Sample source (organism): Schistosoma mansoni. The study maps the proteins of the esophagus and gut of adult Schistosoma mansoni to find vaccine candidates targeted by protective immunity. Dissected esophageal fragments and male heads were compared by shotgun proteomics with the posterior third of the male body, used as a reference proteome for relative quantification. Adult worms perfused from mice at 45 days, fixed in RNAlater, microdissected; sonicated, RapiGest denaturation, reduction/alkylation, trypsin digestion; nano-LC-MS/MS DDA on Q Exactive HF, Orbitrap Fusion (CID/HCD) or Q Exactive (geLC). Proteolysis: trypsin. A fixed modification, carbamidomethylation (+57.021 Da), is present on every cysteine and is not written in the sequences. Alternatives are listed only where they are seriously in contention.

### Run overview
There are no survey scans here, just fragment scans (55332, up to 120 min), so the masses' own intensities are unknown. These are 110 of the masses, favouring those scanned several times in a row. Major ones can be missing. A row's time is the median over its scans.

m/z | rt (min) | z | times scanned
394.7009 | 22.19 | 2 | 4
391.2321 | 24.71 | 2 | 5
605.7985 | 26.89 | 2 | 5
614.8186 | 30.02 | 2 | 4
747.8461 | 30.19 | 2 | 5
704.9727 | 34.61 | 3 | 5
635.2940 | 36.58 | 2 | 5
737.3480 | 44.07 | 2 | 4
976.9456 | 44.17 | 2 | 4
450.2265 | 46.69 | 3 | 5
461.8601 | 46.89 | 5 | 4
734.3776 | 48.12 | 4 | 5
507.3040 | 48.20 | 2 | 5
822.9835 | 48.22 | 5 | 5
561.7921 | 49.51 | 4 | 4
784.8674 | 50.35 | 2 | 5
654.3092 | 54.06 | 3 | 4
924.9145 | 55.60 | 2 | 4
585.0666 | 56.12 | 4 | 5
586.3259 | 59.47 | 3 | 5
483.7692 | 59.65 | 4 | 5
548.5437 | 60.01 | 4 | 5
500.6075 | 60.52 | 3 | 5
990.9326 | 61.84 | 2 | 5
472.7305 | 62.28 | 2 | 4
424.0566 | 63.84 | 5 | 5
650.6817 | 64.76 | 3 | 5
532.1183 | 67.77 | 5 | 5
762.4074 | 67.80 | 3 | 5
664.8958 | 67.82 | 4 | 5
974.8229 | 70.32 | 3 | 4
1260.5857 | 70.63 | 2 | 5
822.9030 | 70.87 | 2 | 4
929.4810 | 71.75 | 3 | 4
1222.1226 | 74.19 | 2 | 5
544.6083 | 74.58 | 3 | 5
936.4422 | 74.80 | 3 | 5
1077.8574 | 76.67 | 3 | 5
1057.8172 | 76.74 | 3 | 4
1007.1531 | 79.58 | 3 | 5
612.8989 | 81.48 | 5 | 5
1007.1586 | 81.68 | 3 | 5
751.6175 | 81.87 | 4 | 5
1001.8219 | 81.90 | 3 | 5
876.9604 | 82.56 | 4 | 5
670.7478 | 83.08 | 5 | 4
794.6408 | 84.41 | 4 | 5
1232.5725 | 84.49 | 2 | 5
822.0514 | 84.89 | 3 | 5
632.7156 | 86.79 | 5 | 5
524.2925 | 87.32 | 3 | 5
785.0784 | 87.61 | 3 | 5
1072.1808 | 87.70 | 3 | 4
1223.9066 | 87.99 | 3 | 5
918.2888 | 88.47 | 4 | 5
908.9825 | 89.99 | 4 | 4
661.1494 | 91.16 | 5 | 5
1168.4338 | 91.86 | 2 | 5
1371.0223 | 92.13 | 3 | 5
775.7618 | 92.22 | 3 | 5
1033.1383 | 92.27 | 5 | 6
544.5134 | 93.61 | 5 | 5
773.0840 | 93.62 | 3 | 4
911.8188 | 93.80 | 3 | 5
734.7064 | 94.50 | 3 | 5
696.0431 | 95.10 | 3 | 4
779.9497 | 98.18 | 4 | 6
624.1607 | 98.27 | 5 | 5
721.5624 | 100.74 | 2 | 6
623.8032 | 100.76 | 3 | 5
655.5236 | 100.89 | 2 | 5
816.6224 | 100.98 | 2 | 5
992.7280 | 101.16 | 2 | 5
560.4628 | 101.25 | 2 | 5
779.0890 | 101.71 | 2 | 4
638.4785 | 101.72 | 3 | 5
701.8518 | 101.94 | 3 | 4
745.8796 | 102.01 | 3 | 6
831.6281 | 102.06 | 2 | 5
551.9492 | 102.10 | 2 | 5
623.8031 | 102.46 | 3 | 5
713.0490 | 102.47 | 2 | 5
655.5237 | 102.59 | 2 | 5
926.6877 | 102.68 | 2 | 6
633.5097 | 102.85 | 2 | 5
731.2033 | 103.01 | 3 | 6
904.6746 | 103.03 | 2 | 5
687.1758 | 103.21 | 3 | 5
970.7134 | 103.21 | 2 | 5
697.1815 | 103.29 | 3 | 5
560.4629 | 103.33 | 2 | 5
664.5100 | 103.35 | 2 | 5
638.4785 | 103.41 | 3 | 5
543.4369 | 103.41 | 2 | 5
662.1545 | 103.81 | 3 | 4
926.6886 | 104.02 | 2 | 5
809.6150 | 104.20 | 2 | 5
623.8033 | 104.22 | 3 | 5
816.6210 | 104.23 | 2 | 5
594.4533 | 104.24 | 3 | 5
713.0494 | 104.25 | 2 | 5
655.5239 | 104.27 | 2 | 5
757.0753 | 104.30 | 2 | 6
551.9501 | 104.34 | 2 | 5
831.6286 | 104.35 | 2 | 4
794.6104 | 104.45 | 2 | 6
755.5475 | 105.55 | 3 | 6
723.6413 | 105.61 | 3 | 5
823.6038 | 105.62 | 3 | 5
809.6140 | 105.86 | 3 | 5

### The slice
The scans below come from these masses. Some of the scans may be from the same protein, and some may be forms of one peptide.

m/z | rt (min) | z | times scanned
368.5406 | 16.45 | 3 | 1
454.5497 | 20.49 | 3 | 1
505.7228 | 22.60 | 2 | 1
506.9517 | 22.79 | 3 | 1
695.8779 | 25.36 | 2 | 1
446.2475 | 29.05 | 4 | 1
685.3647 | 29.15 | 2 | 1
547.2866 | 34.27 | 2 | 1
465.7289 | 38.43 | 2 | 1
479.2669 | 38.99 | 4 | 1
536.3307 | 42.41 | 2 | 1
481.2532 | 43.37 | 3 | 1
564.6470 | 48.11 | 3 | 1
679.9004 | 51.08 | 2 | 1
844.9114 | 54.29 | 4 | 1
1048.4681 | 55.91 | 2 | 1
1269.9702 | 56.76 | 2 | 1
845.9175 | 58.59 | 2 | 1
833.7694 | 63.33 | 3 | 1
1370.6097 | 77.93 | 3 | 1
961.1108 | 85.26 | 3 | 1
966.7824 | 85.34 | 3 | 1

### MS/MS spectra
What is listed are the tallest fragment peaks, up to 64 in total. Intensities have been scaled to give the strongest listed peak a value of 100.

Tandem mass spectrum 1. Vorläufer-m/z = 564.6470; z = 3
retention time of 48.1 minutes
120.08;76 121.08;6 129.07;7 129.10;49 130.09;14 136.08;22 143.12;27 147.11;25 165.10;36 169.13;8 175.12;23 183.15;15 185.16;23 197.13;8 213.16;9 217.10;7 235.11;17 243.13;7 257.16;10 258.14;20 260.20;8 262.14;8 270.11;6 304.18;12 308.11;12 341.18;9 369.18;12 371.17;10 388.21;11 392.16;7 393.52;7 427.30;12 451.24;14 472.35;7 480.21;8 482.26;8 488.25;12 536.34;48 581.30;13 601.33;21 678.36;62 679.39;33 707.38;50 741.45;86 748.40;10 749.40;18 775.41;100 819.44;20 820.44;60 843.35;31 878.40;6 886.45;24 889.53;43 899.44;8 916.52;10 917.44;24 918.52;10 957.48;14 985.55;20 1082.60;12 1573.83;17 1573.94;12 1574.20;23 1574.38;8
Annotation: 175.12 y1+, 581.30 y5+, 678.36 y6+, 775.41 y7+, 388.21 y7++, 985.55 y9+, 707.38 b7+, 679.39 a7+, 341.18 int. PSVG, 136.08 Imm-Y
Hits:
- GPARDPLPLPPSVGYR (confidence 90%)
From: Putative rna binding motif protein 4,lark (G4V7B4)

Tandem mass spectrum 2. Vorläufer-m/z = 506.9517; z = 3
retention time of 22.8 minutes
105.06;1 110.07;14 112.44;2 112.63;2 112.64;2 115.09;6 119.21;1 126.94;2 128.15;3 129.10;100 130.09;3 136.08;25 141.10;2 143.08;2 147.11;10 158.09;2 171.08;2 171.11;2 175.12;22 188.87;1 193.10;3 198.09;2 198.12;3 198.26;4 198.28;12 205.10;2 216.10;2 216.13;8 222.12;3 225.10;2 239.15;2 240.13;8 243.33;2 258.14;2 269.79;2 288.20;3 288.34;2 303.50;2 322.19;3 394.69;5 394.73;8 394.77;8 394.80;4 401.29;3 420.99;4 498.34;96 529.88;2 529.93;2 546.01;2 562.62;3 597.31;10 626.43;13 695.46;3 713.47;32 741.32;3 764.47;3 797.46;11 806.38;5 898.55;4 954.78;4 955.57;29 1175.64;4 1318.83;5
Annotation: 175.12 y1+, 288.20 y2+, 401.29 y3+, 498.34 y4+, 626.43 y5+, 713.47 y6+, 898.55 y8+, 955.57 y9+, 806.38 b8+, 158.09 y1-NH3+, 695.46 y6-H2O+, 239.15 b2-H2O+, 240.13 b2-NH3+, 394.69 b8-H2O++, 198.09 int. QS-H2O, 198.12 int. SK-H2O, 216.10 int. QS, 216.13 int. SK, 136.08 Imm-Y
Hits:
- KQSGYGGQSKPILR (confidence 99%)
From: 60S ribosomal protein L44 (G4VMB5)

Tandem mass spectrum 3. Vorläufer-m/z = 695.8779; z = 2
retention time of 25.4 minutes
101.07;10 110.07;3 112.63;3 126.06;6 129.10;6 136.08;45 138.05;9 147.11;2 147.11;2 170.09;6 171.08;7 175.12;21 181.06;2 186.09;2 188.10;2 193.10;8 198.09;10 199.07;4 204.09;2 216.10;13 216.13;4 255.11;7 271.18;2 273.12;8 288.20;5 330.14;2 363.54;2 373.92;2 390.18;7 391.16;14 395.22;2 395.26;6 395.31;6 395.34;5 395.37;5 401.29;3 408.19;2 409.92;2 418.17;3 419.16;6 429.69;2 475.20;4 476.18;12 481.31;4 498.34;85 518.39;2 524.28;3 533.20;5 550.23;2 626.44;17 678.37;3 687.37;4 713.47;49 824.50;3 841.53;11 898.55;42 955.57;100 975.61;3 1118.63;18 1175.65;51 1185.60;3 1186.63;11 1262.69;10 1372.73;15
Compared with scan 2, the neutral mass is about 128.09 Da lighter. Shared peaks include scan 2's y1+, y2+, y3+, y4+, y5+, y6+, y8+ and y9+.
Annotation: 175.12 y1+, 288.20 y2+, 401.29 y3+, 498.34 y4+, 626.44 y5+, 713.47 y6+, 841.53 y7+, 898.55 y8+, 955.57 y9+, 1118.63 y10+, 1175.65 y11+, 1262.69 y12+, 216.10 b2+, 273.12 b3+, 550.23 b6+, 271.18 y2-NH3+, 481.31 y4-NH3+, 824.50 y7-NH3+, 198.09 b2-H2O+, 199.07 b2-NH3+, 255.11 b3-H2O+, 418.17 b4-H2O+, 419.16 b4-NH3+, 475.20 b5-H2O+, 476.18 b5-NH3+, 533.20 b6-NH3+, 101.07 a1+, 188.10 a2+, 687.37 precursor-NH3++, 186.09 int. GQ, 216.13 int. SK, 330.14 int. GGQS, 136.08 Imm-Y
Hits:
- QSGYGGQSKPILR (confidence 99%)
From: 60S ribosomal protein L44 (G4VMB5)

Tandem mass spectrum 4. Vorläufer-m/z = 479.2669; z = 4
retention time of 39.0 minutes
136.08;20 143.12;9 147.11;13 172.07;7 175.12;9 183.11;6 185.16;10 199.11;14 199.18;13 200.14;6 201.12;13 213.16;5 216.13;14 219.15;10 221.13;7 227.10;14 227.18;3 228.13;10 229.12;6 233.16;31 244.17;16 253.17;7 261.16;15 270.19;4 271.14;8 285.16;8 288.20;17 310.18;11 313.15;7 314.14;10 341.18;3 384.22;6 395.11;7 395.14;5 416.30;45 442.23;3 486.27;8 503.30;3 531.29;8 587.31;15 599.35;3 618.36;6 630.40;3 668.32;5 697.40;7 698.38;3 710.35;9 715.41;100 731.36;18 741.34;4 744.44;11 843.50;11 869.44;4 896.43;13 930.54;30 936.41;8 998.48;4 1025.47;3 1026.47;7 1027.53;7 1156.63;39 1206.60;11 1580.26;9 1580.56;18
Annotation: 147.11 y1+, 416.30 y3+, 618.36 y5+, 715.41 y6+, 843.50 y7+, 930.54 y8+, 1156.63 y10+, 261.16 b2+, 531.29 b5+, 200.14 y3-NH3++, 697.40 y6-H2O+, 698.38 y6-NH3+, 233.16 a2+, 503.30 a5+, 172.07 int. GN, 199.11 int. PE-CO, 201.12 int. DL-CO, 216.13 int. SK, 227.10 int. PE, 228.13 int. NL, 229.12 int. DL, 270.19 int. LR, 271.14 int. VGN, 285.16 int. GNL, 314.14 int. PES, 384.22 int. VGNL, 442.23 int. PESK
Hits:
- IFVGNLNPESKPSDLRK (confidence 99%)
From: Putative rna binding motif protein 4,lark (G4V7B4)

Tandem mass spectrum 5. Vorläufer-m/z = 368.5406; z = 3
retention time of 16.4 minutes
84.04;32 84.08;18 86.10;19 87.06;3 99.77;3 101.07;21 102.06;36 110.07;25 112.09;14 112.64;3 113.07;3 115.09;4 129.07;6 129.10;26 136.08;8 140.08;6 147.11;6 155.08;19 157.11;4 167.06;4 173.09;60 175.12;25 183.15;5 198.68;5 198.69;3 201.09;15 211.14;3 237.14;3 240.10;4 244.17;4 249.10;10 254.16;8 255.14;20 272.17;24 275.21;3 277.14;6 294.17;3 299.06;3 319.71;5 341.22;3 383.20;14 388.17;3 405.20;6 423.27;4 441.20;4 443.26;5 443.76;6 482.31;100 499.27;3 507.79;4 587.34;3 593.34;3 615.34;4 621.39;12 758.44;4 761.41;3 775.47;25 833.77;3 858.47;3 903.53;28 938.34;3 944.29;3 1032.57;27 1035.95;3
Annotation: 175.12 y1+, 272.17 y2+, 482.31 y4+, 319.71 y5++, 775.47 y6+, 903.53 y7+, 1032.57 y8+, 201.09 b2+, 157.11 y1-H2O+, 254.16 y2-H2O+, 255.14 y2-NH3+, 621.39 y5-NH3+, 758.44 y6-NH3+, 443.76 y7-NH3++, 507.79 y8-H2O++, 173.09 a2+, 183.15 int. PL-CO, 211.14 int. PL, 294.17 int. HR, 84.04 Imm-E-H2O, 86.10 Imm-L/I, 101.07 Imm-Q, 102.06 Imm-E, 110.07 Imm-H, 112.09 Imm-R-NH3
Hits:
- AEQHRPLPR (confidence 99%)
From: Putative rna binding motif protein 4,lark (G4V7B4)

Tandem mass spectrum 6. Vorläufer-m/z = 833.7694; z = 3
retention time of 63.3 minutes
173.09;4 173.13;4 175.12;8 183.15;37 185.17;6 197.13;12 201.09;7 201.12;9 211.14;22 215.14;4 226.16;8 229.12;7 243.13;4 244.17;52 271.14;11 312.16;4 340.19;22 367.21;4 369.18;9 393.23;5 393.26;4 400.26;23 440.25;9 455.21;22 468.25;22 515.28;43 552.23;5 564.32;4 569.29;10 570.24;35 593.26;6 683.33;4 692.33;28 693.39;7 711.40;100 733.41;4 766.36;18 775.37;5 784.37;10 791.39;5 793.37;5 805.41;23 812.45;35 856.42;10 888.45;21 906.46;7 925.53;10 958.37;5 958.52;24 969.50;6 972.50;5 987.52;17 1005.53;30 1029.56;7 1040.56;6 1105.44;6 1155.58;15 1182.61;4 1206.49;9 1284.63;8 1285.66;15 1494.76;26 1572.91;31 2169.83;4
Annotation: 244.17 y2+, 400.26 y4+, 515.28 y5+, 711.40 y7+, 812.45 y8+, 925.53 y9+, 1040.56 y10+, 1155.58 y11+, 1284.63 y12+, 1494.76 y14+, 593.26 b5+, 692.33 b6+, 805.41 b7+, 906.46 b8+, 1005.53 b9+, 226.16 y2-H2O+, 569.29 y11-H2O++, 888.45 b8-H2O+, 987.52 b9-H2O+, 173.13 int. TV-CO, 183.15 int. PL-CO, 197.13 int. VP, 201.12 int. TV, 211.14 int. PL, 215.14 int. IT, 229.12 int. DL, 243.13 int. LE, 312.16 int. PVN(+0.98), 340.19 int. PLE, 369.18 int. PVN(+0.98)G, 455.21 int. PLED, 468.25 int. PVN(+0.98)GV, 570.24 int. PLEDD, 683.33 int. PLEDDL
Hits:
- FSKDDVITVPLEDDLTPVN(+0.98)GVPK (confidence 99%)
From: NADH dehydrogenase [ubiquinone] iron-sulfur protein 4, mitochondrial (A0A3Q0KCV2)

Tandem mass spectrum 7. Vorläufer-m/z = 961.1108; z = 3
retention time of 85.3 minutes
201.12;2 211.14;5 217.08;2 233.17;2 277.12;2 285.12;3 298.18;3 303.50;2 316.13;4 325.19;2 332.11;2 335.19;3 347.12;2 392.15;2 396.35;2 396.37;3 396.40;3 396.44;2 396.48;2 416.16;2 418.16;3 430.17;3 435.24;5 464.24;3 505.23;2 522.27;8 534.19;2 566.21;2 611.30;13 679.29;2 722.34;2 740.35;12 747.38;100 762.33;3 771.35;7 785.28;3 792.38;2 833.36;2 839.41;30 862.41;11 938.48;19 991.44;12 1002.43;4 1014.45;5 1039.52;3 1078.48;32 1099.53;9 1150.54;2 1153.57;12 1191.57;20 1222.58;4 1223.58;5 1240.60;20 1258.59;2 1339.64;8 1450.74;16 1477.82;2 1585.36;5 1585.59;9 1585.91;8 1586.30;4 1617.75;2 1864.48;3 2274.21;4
Annotation: 335.19 y3+, 464.24 y4+, 611.30 y5+, 740.35 y6+, 839.41 y7+, 938.48 y8+, 1039.52 y9+, 1153.57 y10+, 1240.60 y11+, 1450.74 y13+, 316.13 b2+, 430.17 b3+, 771.35 b6+, 1014.45 b8+, 722.34 y6-H2O+, 1222.58 y11-H2O+, 1223.58 y11-NH3+, 298.18 int. PLS, 325.19 int. NPL, 347.12 int. SSGD, 505.23 int. VEFE
Hits:
- WENPLMGWASSGDPLSNTVVEFETSK (confidence 90%)
From: NADH dehydrogenase [ubiquinone] iron-sulfur protein 4, mitochondrial (A0A3Q0KCV2)
Likely also present: ISSDEFLTAWNDYFLSEDPQSPYR (3+, m/z 960.77): 201.12 b2+, 435.24 y3+, 522.27 y4+, 679.29 b6+, 747.38 y6+, 792.38 b7+, 862.41 y7+, 991.44 y8+, 1078.48 y9+, 1150.54 b10+, 1191.57 y10+

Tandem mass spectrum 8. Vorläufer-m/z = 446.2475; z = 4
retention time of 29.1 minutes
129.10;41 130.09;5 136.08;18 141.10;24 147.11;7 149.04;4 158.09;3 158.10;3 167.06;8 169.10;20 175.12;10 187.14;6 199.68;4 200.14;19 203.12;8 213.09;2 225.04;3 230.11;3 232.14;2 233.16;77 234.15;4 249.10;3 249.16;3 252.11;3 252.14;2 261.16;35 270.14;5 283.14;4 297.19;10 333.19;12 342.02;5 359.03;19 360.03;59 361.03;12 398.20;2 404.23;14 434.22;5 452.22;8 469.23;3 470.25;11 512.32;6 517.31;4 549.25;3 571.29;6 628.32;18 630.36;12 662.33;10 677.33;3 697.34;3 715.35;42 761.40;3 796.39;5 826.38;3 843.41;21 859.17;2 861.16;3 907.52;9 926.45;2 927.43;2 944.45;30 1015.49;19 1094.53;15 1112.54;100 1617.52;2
Annotation: 175.12 y1+, 333.19 y3+, 470.25 y4+, 571.29 y5+, 628.32 y6+, 715.35 y7+, 843.41 y8+, 944.45 y9+, 1015.49 y10+, 1112.54 y11+, 261.16 b2+, 158.09 y1-NH3+, 697.34 y7-H2O+, 826.38 y8-NH3+, 926.45 y9-H2O+, 927.43 y9-NH3+, 1094.53 y11-H2O+, 233.16 a2+, 141.10 int. PA-CO, 169.10 int. PA, 200.14 int. AK, 230.11 int. TQ, 252.14 int. PAT-H2O, 270.14 int. PAT, 297.19 int. PAK, 398.20 int. PATQ
Hits:
- IFIPAKPATQSGTHGTR (confidence 99%)
From: NADH dehydrogenase [ubiquinone] iron-sulfur protein 4, mitochondrial (A0A3Q0KCV2)

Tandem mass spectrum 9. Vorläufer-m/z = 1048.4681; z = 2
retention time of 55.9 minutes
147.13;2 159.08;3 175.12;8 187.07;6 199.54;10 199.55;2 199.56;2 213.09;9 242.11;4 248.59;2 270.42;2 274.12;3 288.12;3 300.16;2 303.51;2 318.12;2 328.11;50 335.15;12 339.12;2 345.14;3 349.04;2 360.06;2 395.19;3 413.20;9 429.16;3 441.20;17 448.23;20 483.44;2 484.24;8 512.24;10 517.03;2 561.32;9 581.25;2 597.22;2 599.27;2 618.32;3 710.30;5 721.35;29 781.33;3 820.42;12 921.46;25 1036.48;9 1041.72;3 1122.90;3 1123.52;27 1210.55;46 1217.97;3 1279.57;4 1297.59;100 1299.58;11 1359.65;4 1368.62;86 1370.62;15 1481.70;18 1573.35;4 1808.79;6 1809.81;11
Annotation: 175.12 y1+, 335.15 y2+, 448.23 y3+, 561.32 y4+, 721.35 y5+, 820.42 y6+, 921.46 y7+, 1036.48 y8+, 1123.52 y9+, 1210.55 y10+, 1297.59 y11+, 1368.62 y12+, 1481.70 y13+, 187.07 b2+, 288.12 b3+, 318.12 y2-NH3+, 1279.57 y11-H2O+, 597.22 b6-H2O+, 710.30 b7-H2O+, 781.33 b8-H2O+, 159.08 a2+, 213.09 int. PD, 274.12 int. CI, 300.16 int. DLA, 328.11 int. PDD, 429.16 int. TPDD, 441.20 int. PDDL, 512.24 int. PDDLA, 599.27 int. PDDLAS
Hits:
- DATPDDLASSSDTVCIICR (confidence 99%)
From: RING-type E3 ubiquitin transferase (A0A3Q0KQU2)

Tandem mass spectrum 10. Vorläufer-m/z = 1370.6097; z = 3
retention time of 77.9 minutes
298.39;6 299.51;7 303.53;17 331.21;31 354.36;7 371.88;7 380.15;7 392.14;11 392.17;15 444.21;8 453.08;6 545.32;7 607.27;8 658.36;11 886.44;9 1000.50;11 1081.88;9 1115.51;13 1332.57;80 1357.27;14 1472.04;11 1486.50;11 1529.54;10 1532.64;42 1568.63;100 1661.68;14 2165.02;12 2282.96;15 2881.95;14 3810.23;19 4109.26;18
Annotation: 331.21 y3+, 658.36 y6+, 886.44 y8+, 1000.50 y9+, 1115.51 y10+, 1332.57 y12+, 1532.64 y14+, 1661.68 y15+, 444.21 b4+, 607.27 b5+, 380.15 int. TDY
Hits:
- NLTDYLVDEGGSEEEALIAETQAEAEGCDNNNNNVVGR (confidence 90%)
From: Putative arsenite-resistance protein 2 (A0A3Q0KRJ7)

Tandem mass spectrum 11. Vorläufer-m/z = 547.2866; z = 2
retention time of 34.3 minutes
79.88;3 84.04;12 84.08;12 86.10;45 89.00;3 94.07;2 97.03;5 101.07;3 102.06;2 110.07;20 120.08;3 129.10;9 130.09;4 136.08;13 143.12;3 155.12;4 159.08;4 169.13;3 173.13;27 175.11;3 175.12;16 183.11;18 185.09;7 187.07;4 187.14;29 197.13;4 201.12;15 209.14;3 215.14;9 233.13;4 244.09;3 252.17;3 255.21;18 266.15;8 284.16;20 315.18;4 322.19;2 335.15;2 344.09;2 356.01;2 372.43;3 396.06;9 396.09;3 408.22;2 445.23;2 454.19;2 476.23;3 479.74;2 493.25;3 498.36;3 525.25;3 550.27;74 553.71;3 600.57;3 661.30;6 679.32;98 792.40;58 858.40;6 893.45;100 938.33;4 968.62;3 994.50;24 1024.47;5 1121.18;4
Annotation: none
Hits: no confident match

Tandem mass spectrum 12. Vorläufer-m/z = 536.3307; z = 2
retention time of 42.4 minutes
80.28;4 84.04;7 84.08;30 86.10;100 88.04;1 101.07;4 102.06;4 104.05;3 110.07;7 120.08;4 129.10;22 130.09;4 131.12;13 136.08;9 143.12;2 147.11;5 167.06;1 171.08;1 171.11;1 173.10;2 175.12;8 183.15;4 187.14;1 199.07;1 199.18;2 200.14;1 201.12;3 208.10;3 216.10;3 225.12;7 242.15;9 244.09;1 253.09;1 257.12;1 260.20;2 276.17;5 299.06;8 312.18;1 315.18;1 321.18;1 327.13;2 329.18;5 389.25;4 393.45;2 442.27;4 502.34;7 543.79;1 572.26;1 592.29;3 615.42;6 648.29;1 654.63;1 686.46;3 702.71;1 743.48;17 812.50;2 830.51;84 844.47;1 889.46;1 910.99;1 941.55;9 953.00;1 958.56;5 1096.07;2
Annotation: 175.12 y1+, 276.17 y2+, 389.25 y3+, 502.34 y4+, 615.42 y5+, 686.46 y6+, 743.48 y7+, 830.51 y8+, 958.56 y9+, 242.15 b2+, 329.18 b3+, 812.50 y8-H2O+, 941.55 y9-NH3+, 225.12 b2-NH3+, 216.10 int. QS, 84.04 Imm-Q-NH3, 86.10 Imm-L/I, 101.07 Imm-Q
Hits:
- IQSGALLITR (confidence 99%)
From: Sorting nexin, putative (A0A3Q0KSM7)

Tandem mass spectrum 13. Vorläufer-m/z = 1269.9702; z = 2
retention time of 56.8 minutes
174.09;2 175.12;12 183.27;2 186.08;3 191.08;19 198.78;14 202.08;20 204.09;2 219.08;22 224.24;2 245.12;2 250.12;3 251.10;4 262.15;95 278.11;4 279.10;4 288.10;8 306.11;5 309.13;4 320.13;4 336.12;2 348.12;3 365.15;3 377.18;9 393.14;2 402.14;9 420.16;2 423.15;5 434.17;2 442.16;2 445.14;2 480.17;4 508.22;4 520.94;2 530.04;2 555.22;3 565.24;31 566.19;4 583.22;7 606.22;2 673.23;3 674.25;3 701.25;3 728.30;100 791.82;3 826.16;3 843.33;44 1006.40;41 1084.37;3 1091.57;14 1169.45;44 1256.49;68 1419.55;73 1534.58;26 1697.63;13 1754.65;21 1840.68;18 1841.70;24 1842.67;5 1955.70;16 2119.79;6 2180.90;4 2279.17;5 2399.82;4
Annotation: 175.12 y1+, 262.15 y2+, 377.18 y3+, 508.22 y4+, 565.24 y5+, 728.30 y6+, 843.33 y7+, 1006.40 y8+, 1169.45 y9+, 1256.49 y10+, 1419.55 y11+, 1534.58 y12+, 1697.63 y13+, 1754.65 y14+, 1841.70 y15+, 2119.79 y17+, 219.08 b2+, 306.11 b3+, 420.16 b4+, 583.22 b5+, 245.12 y2-NH3+, 288.10 b3-H2O+, 402.14 b4-H2O+, 566.19 b5-NH3+, 191.08 a2+, 278.11 a3+, 555.22 a5+, 174.09 int. SN-CO, 202.08 int. SN, 251.10 int. YS, 279.10 int. YD, 336.12 int. GYD, 365.15 int. SNY, 393.14 int. NYD, 423.15 int. YDSG, 442.16 int. YDY, 480.17 int. SNYD
Hits:
- SMSNYDSGYDYSYYDYGMDSR (confidence 99%)
From: Putative rna binding motif protein 4,lark (G4V7B4)

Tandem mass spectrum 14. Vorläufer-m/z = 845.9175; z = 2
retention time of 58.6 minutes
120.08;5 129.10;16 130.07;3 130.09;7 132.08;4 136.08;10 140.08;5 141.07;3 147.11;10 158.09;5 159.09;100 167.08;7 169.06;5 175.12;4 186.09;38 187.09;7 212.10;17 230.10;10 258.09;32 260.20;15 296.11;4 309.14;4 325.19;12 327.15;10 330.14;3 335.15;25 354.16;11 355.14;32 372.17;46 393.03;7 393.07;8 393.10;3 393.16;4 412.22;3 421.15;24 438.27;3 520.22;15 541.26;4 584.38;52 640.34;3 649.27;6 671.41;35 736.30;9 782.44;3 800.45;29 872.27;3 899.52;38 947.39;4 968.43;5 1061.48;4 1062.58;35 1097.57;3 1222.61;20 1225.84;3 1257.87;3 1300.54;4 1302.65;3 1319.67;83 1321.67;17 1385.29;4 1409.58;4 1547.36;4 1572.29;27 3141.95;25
Annotation: 147.11 y1+, 260.20 y2+, 584.38 y5+, 671.41 y6+, 800.45 y7+, 899.52 y8+, 1062.58 y9+, 1222.61 y10+, 1319.67 y11+, 186.09 b2+, 372.17 b3+, 129.10 y1-H2O+, 130.09 y1-NH3+, 782.44 y7-H2O+, 169.06 b2-NH3+, 354.16 b3-H2O+, 355.14 b3-NH3+, 1300.54 b11-H2O+, 158.09 a2+, 212.10 int. PN, 230.10 int. PC-CO, 258.09 int. PC, 325.19 int. PNI, 412.22 int. SPNI, 421.15 int. PCY, 438.27 int. PNIL, 520.22 int. PCYV, 649.27 int. PCYVE, 736.30 int. PCYVES, 136.08 Imm-Y, 159.09 Imm-W
Hits:
- QGWPCYVESPNILK (confidence 99%)
From: NADH dehydrogenase [ubiquinone] iron-sulfur protein 4, mitochondrial (A0A3Q0KCV2)

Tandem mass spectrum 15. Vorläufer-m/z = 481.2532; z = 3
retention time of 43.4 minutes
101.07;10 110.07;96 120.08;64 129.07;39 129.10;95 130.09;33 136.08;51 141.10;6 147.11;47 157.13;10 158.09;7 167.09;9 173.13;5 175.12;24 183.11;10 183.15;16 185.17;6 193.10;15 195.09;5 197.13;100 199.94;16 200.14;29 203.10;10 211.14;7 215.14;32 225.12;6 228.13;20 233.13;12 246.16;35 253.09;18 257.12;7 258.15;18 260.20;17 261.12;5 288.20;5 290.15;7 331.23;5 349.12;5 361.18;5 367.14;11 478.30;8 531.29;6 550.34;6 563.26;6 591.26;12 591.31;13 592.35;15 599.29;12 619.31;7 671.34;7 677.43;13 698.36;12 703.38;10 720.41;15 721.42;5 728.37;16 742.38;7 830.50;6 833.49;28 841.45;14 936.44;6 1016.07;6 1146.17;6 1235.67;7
Annotation: 147.11 y1+, 260.20 y2+, 331.23 y3+, 478.30 y4+, 592.35 y5+, 720.41 y6+, 833.49 y7+, 129.10 y1-H2O+, 130.09 y1-NH3+, 703.38 y6-NH3+, 591.31 y10-H2O++, 225.12 b2-H2O+, 591.26 b5-H2O+, 215.14 a2+, 367.14 int. NDH, 101.07 Imm-Q, 110.07 Imm-H, 120.08 Imm-F
Hits:
- EINDHLQNFALK (confidence 99%)
From: Putative arsenite-resistance protein 2 (A0A3Q0KRJ7)

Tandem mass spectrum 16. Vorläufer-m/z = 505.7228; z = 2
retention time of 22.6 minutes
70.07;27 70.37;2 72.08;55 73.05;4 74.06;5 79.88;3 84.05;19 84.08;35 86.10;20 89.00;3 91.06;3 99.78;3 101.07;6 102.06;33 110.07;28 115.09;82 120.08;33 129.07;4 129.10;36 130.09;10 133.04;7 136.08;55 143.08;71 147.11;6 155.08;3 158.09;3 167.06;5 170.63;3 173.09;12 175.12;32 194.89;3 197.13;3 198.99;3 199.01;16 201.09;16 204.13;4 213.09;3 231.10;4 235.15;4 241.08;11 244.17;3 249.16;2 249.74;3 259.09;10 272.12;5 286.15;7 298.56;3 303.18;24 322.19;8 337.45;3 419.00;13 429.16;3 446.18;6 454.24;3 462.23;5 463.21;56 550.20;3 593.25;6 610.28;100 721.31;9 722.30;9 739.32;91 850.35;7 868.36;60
Annotation: 175.12 y1+, 303.18 y2+, 463.21 y3+, 610.28 y4+, 739.32 y5+, 868.36 y6+, 143.08 b2+, 272.12 b3+, 158.09 y1-NH3+, 286.15 y2-NH3+, 446.18 y3-NH3+, 593.25 y4-NH3+, 721.31 y5-H2O+, 850.35 y6-H2O+, 115.09 a2+, 173.09 int. AE-CO, 201.09 int. AE, 231.10 int. EE-CO, 241.08 int. EE-H2O, 259.09 int. EE, 84.05 Imm-E-H2O, 101.07 Imm-Q, 102.06 Imm-E, 120.08 Imm-F, 133.04 Imm-C(cam)
Hits:
- AAEEFCQR (confidence 99%)
From: NADH dehydrogenase [ubiquinone] iron-sulfur protein 4, mitochondrial (A0A3Q0KCV2)

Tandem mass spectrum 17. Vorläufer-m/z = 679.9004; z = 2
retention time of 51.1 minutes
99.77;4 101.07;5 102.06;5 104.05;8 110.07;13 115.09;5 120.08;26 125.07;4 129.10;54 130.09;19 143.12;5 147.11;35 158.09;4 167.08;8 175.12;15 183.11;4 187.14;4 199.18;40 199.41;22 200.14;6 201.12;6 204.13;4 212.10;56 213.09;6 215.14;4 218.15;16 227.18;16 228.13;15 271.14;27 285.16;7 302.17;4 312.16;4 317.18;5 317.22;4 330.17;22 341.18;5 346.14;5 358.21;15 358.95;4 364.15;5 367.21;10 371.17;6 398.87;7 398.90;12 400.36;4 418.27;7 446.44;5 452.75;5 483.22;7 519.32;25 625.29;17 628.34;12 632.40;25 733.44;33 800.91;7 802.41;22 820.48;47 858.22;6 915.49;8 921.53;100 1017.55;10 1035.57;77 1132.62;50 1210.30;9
Annotation: 147.11 y1+, 218.15 y2+, 418.27 y4+, 519.32 y5+, 632.40 y6+, 733.44 y7+, 820.48 y8+, 921.53 y9+, 1035.57 y10+, 1132.62 y11+, 227.18 b2+, 129.10 y1-H2O+, 130.09 y1-NH3+, 200.14 y2-H2O+, 201.12 y2-NH3+, 1017.55 y10-H2O+, 199.18 a2+, 212.10 int. PN, 302.17 int. STI
Hits:
- LLPNTSTITSLAK (confidence 99%)
From: Sorting nexin, putative (A0A3Q0KSM7)
Likely also present: LTDILPSPYPNK (2+, m/z 679.37): 215.14 b2+, 330.17 b3+, 358.21 y3+, 802.41 y7+, 915.49 y8+

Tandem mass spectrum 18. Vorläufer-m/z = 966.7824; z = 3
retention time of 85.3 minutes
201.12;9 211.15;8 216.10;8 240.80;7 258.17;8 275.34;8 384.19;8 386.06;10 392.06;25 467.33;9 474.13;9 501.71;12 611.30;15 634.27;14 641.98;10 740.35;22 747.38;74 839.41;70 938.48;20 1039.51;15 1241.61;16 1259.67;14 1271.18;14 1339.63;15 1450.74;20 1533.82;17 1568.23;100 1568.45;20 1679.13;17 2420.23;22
Annotation: 611.30 y5+, 740.35 y6+, 839.41 y7+, 938.48 y8+, 1450.74 y13+
Hits:
- WENPLM(+15.99)GWASSGDPLSNTVVEFETSK isolated at M+1 (confidence 40%)
- WENP(+15.99)LMGWASSGDPLSNTVVEFETSK isolated at M+1 (confidence 10%)
The site of the modification is ambiguous.
From: NADH dehydrogenase [ubiquinone] iron-sulfur protein 4, mitochondrial (A0A3Q0KCV2), if the peptide is right

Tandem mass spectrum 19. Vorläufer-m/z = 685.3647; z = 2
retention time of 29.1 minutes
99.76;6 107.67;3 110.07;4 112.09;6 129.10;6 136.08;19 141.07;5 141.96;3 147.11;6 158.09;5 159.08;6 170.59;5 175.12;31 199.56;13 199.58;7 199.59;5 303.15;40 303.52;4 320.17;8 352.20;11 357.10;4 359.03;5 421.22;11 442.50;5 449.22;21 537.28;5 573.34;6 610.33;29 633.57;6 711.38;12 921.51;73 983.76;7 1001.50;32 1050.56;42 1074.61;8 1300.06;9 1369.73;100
Annotation: 175.12 y1+, 610.33 y6+, 711.38 y7+, 921.51 y9+, 1050.56 y10+, 320.17 b2+, 449.22 b3+, 1001.50 b9+, 158.09 y1-NH3+, 352.20 y3-NH3+, 303.15 b2-NH3+, 421.22 a3+, 1369.73 precursor+, 112.09 Imm-R-NH3, 136.08 Imm-Y
Hits:
- YREPITPSGPPR (confidence 99%)
From: Putative rna binding motif protein 4,lark (G4V7B4)

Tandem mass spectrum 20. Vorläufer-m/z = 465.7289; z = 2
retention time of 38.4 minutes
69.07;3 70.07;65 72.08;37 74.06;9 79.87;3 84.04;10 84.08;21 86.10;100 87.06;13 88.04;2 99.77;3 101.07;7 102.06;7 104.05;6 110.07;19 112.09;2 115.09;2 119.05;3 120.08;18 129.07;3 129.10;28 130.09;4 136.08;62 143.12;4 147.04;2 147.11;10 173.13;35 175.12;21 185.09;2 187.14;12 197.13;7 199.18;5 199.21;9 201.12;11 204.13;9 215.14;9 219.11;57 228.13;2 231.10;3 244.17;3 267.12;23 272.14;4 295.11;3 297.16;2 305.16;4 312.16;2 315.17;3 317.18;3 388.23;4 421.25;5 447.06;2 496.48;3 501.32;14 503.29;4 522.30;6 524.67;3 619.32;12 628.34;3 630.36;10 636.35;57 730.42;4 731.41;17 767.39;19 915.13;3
Annotation: 175.12 y1+, 421.25 y3+, 522.30 y4+, 636.35 y5+, 767.39 y6+, 295.11 b2+, 305.16 y2-NH3+, 619.32 y5-NH3+, 267.12 a2+, 297.16 int. NTV-H2O, 315.17 int. NTV, 72.08 Imm-V, 74.06 Imm-T, 87.06 Imm-N, 104.05 Imm-M, 112.09 Imm-R-NH3, 120.08 Imm-F, 136.08 Imm-Y
Hits:
- YMNTVFR (confidence 99%)
From: RING-type E3 ubiquitin transferase (A0A3Q0KQU2)
Likely also present: SLTELVNR (2+, m/z 466.27): 201.12 b2+, 388.23 y3+, 501.32 y4+, 630.36 y5+, 731.41 y6+

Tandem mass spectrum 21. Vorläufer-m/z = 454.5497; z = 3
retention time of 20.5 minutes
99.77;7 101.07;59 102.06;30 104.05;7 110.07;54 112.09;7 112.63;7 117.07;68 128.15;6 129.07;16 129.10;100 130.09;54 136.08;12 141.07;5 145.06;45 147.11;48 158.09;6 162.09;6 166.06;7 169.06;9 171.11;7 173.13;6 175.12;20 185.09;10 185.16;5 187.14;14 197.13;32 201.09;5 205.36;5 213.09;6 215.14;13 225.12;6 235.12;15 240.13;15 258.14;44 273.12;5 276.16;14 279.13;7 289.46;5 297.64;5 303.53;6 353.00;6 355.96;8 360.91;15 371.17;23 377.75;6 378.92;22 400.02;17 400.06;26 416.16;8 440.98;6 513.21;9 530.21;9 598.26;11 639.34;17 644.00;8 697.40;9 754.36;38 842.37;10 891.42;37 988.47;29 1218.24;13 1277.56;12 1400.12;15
Annotation: 147.11 y1+, 276.16 y2+, 639.34 y5+, 754.36 y6+, 891.42 y7+, 988.47 y8+, 145.06 b2+, 273.12 b3+, 129.10 y1-H2O+, 130.09 y1-NH3+, 258.14 y2-H2O+, 117.07 a2+, 235.12 int. PH, 416.16 int. HDY, 513.21 int. PHDY, 101.07 Imm-Q, 102.06 Imm-E, 110.07 Imm-H, 136.08 Imm-Y
Hits:
- SGQTPHDYTVEK (confidence 99%)
From: Sorting nexin, putative (A0A3Q0KSM7)

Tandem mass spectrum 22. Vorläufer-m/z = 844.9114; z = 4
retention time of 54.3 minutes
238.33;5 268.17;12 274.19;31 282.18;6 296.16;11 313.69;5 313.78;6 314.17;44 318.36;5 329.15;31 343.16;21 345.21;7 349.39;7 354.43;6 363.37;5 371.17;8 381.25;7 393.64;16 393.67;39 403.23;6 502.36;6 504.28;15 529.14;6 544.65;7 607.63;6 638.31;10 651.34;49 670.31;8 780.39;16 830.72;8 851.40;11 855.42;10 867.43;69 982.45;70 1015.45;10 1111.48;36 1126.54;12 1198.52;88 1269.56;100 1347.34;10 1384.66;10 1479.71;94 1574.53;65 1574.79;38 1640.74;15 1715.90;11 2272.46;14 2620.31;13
Annotation: 274.19 y2+, 403.23 y3+, 504.28 y4+, 651.34 y5+, 780.39 y6+, 867.43 y7+, 982.45 y8+, 1111.48 y9+, 1198.52 y10+, 1269.56 y11+, 1479.71 y13+, 314.17 b3+, 296.16 b3-H2O+, 638.31 b6-H2O+, 282.18 int. PLA, 329.15 int. NDV, 343.16 int. IND, 371.17 int. CPL, 670.31 int. PQLESD
Hits:
- EALINDVKPQLESDGKCPLASEDSEFTEVR (confidence 90%)
From: RING-type E3 ubiquitin transferase (A0A3Q0KQU2)

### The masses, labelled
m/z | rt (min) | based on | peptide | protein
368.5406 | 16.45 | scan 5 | AEQHRPLPR | Putative rna binding motif protein 4,lark (G4V7B4)
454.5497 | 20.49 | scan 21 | SGQTPHDYTVEK | Sorting nexin, putative (A0A3Q0KSM7)
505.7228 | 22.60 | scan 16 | AAEEFCQR | NADH dehydrogenase [ubiquinone] iron-sulfur protein 4, mitochondrial (A0A3Q0KCV2)
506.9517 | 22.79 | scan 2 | KQSGYGGQSKPILR | 60S ribosomal protein L44 (G4VMB5)
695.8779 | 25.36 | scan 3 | QSGYGGQSKPILR | 60S ribosomal protein L44 (G4VMB5)
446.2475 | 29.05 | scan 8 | IFIPAKPATQSGTHGTR | NADH dehydrogenase [ubiquinone] iron-sulfur protein 4, mitochondrial (A0A3Q0KCV2)
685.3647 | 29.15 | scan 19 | YREPITPSGPPR | Putative rna binding motif protein 4,lark (G4V7B4)
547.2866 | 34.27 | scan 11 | unlabelled | -
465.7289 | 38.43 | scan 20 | YMNTVFR | RING-type E3 ubiquitin transferase (A0A3Q0KQU2)
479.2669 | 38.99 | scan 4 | IFVGNLNPESKPSDLRK | Putative rna binding motif protein 4,lark (G4V7B4)
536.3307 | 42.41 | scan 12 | IQSGALLITR | Sorting nexin, putative (A0A3Q0KSM7)
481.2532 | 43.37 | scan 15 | EINDHLQNFALK | Putative arsenite-resistance protein 2 (A0A3Q0KRJ7)
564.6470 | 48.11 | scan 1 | GPARDPLPLPPSVGYR | Putative rna binding motif protein 4,lark (G4V7B4)
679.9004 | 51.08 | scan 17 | LLPNTSTITSLAK | Sorting nexin, putative (A0A3Q0KSM7)
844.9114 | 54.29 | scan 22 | EALINDVKPQLESDGKCPLASEDSEFTEVR | RING-type E3 ubiquitin transferase (A0A3Q0KQU2)
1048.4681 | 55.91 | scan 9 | DATPDDLASSSDTVCIICR | RING-type E3 ubiquitin transferase (A0A3Q0KQU2)
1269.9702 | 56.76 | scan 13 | SMSNYDSGYDYSYYDYGMDSR | Putative rna binding motif protein 4,lark (G4V7B4)
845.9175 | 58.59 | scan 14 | QGWPCYVESPNILK | NADH dehydrogenase [ubiquinone] iron-sulfur protein 4, mitochondrial (A0A3Q0KCV2)
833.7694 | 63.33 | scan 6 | FSKDDVITVPLEDDLTPVN(+0.98)GVPK | NADH dehydrogenase [ubiquinone] iron-sulfur protein 4, mitochondrial (A0A3Q0KCV2)
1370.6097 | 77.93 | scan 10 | NLTDYLVDEGGSEEEALIAETQAEAEGCDNNNNNVVGR | Putative arsenite-resistance protein 2 (A0A3Q0KRJ7)
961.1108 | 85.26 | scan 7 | WENPLMGWASSGDPLSNTVVEFETSK | NADH dehydrogenase [ubiquinone] iron-sulfur protein 4, mitochondrial (A0A3Q0KCV2)
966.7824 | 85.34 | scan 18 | WENPLM(+15.99)GWASSGDPLSNTVVEFETSK isolated at M+1 (only a guess) | NADH dehydrogenase [ubiquinone] iron-sulfur protein 4, mitochondrial (A0A3Q0KCV2), if the peptide is right

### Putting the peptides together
- Scans 1, 4, 5, 13 and 19: 5 peptides of Putative rna binding motif protein 4,lark (G4V7B4). These scans cover residues 4-20, 158-182, 216-227 and 252-272 of its 286 residues.
- Scans 2 and 3: 2 peptides of 60S ribosomal protein L44 (G4VMB5). These scans cover residues 46-59 of its 106 residues.
- Scans 6, 7, 8, 14 and 16: 5 peptides of NADH dehydrogenase [ubiquinone] iron-sulfur protein 4, mitochondrial (A0A3Q0KCV2). These scans cover residues 38-60, 70-86 and 98-145 of its 166 residues. Scan 18 may belong here too.
- Scans 9, 20 and 22: 3 peptides of RING-type E3 ubiquitin transferase (A0A3Q0KQU2). These scans cover residues 270-295 and 534-563 of its 590 residues.
- Scans 10 and 15: 2 peptides of Putative arsenite-resistance protein 2 (A0A3Q0KRJ7). These scans cover residues 597-634 and 709-720 of its 1003 residues.
- Scans 12, 17 and 21: 3 peptides of Sorting nexin, putative (A0A3Q0KSM7). These scans cover residues 324-335, 437-449 and 476-485 of its 534 residues.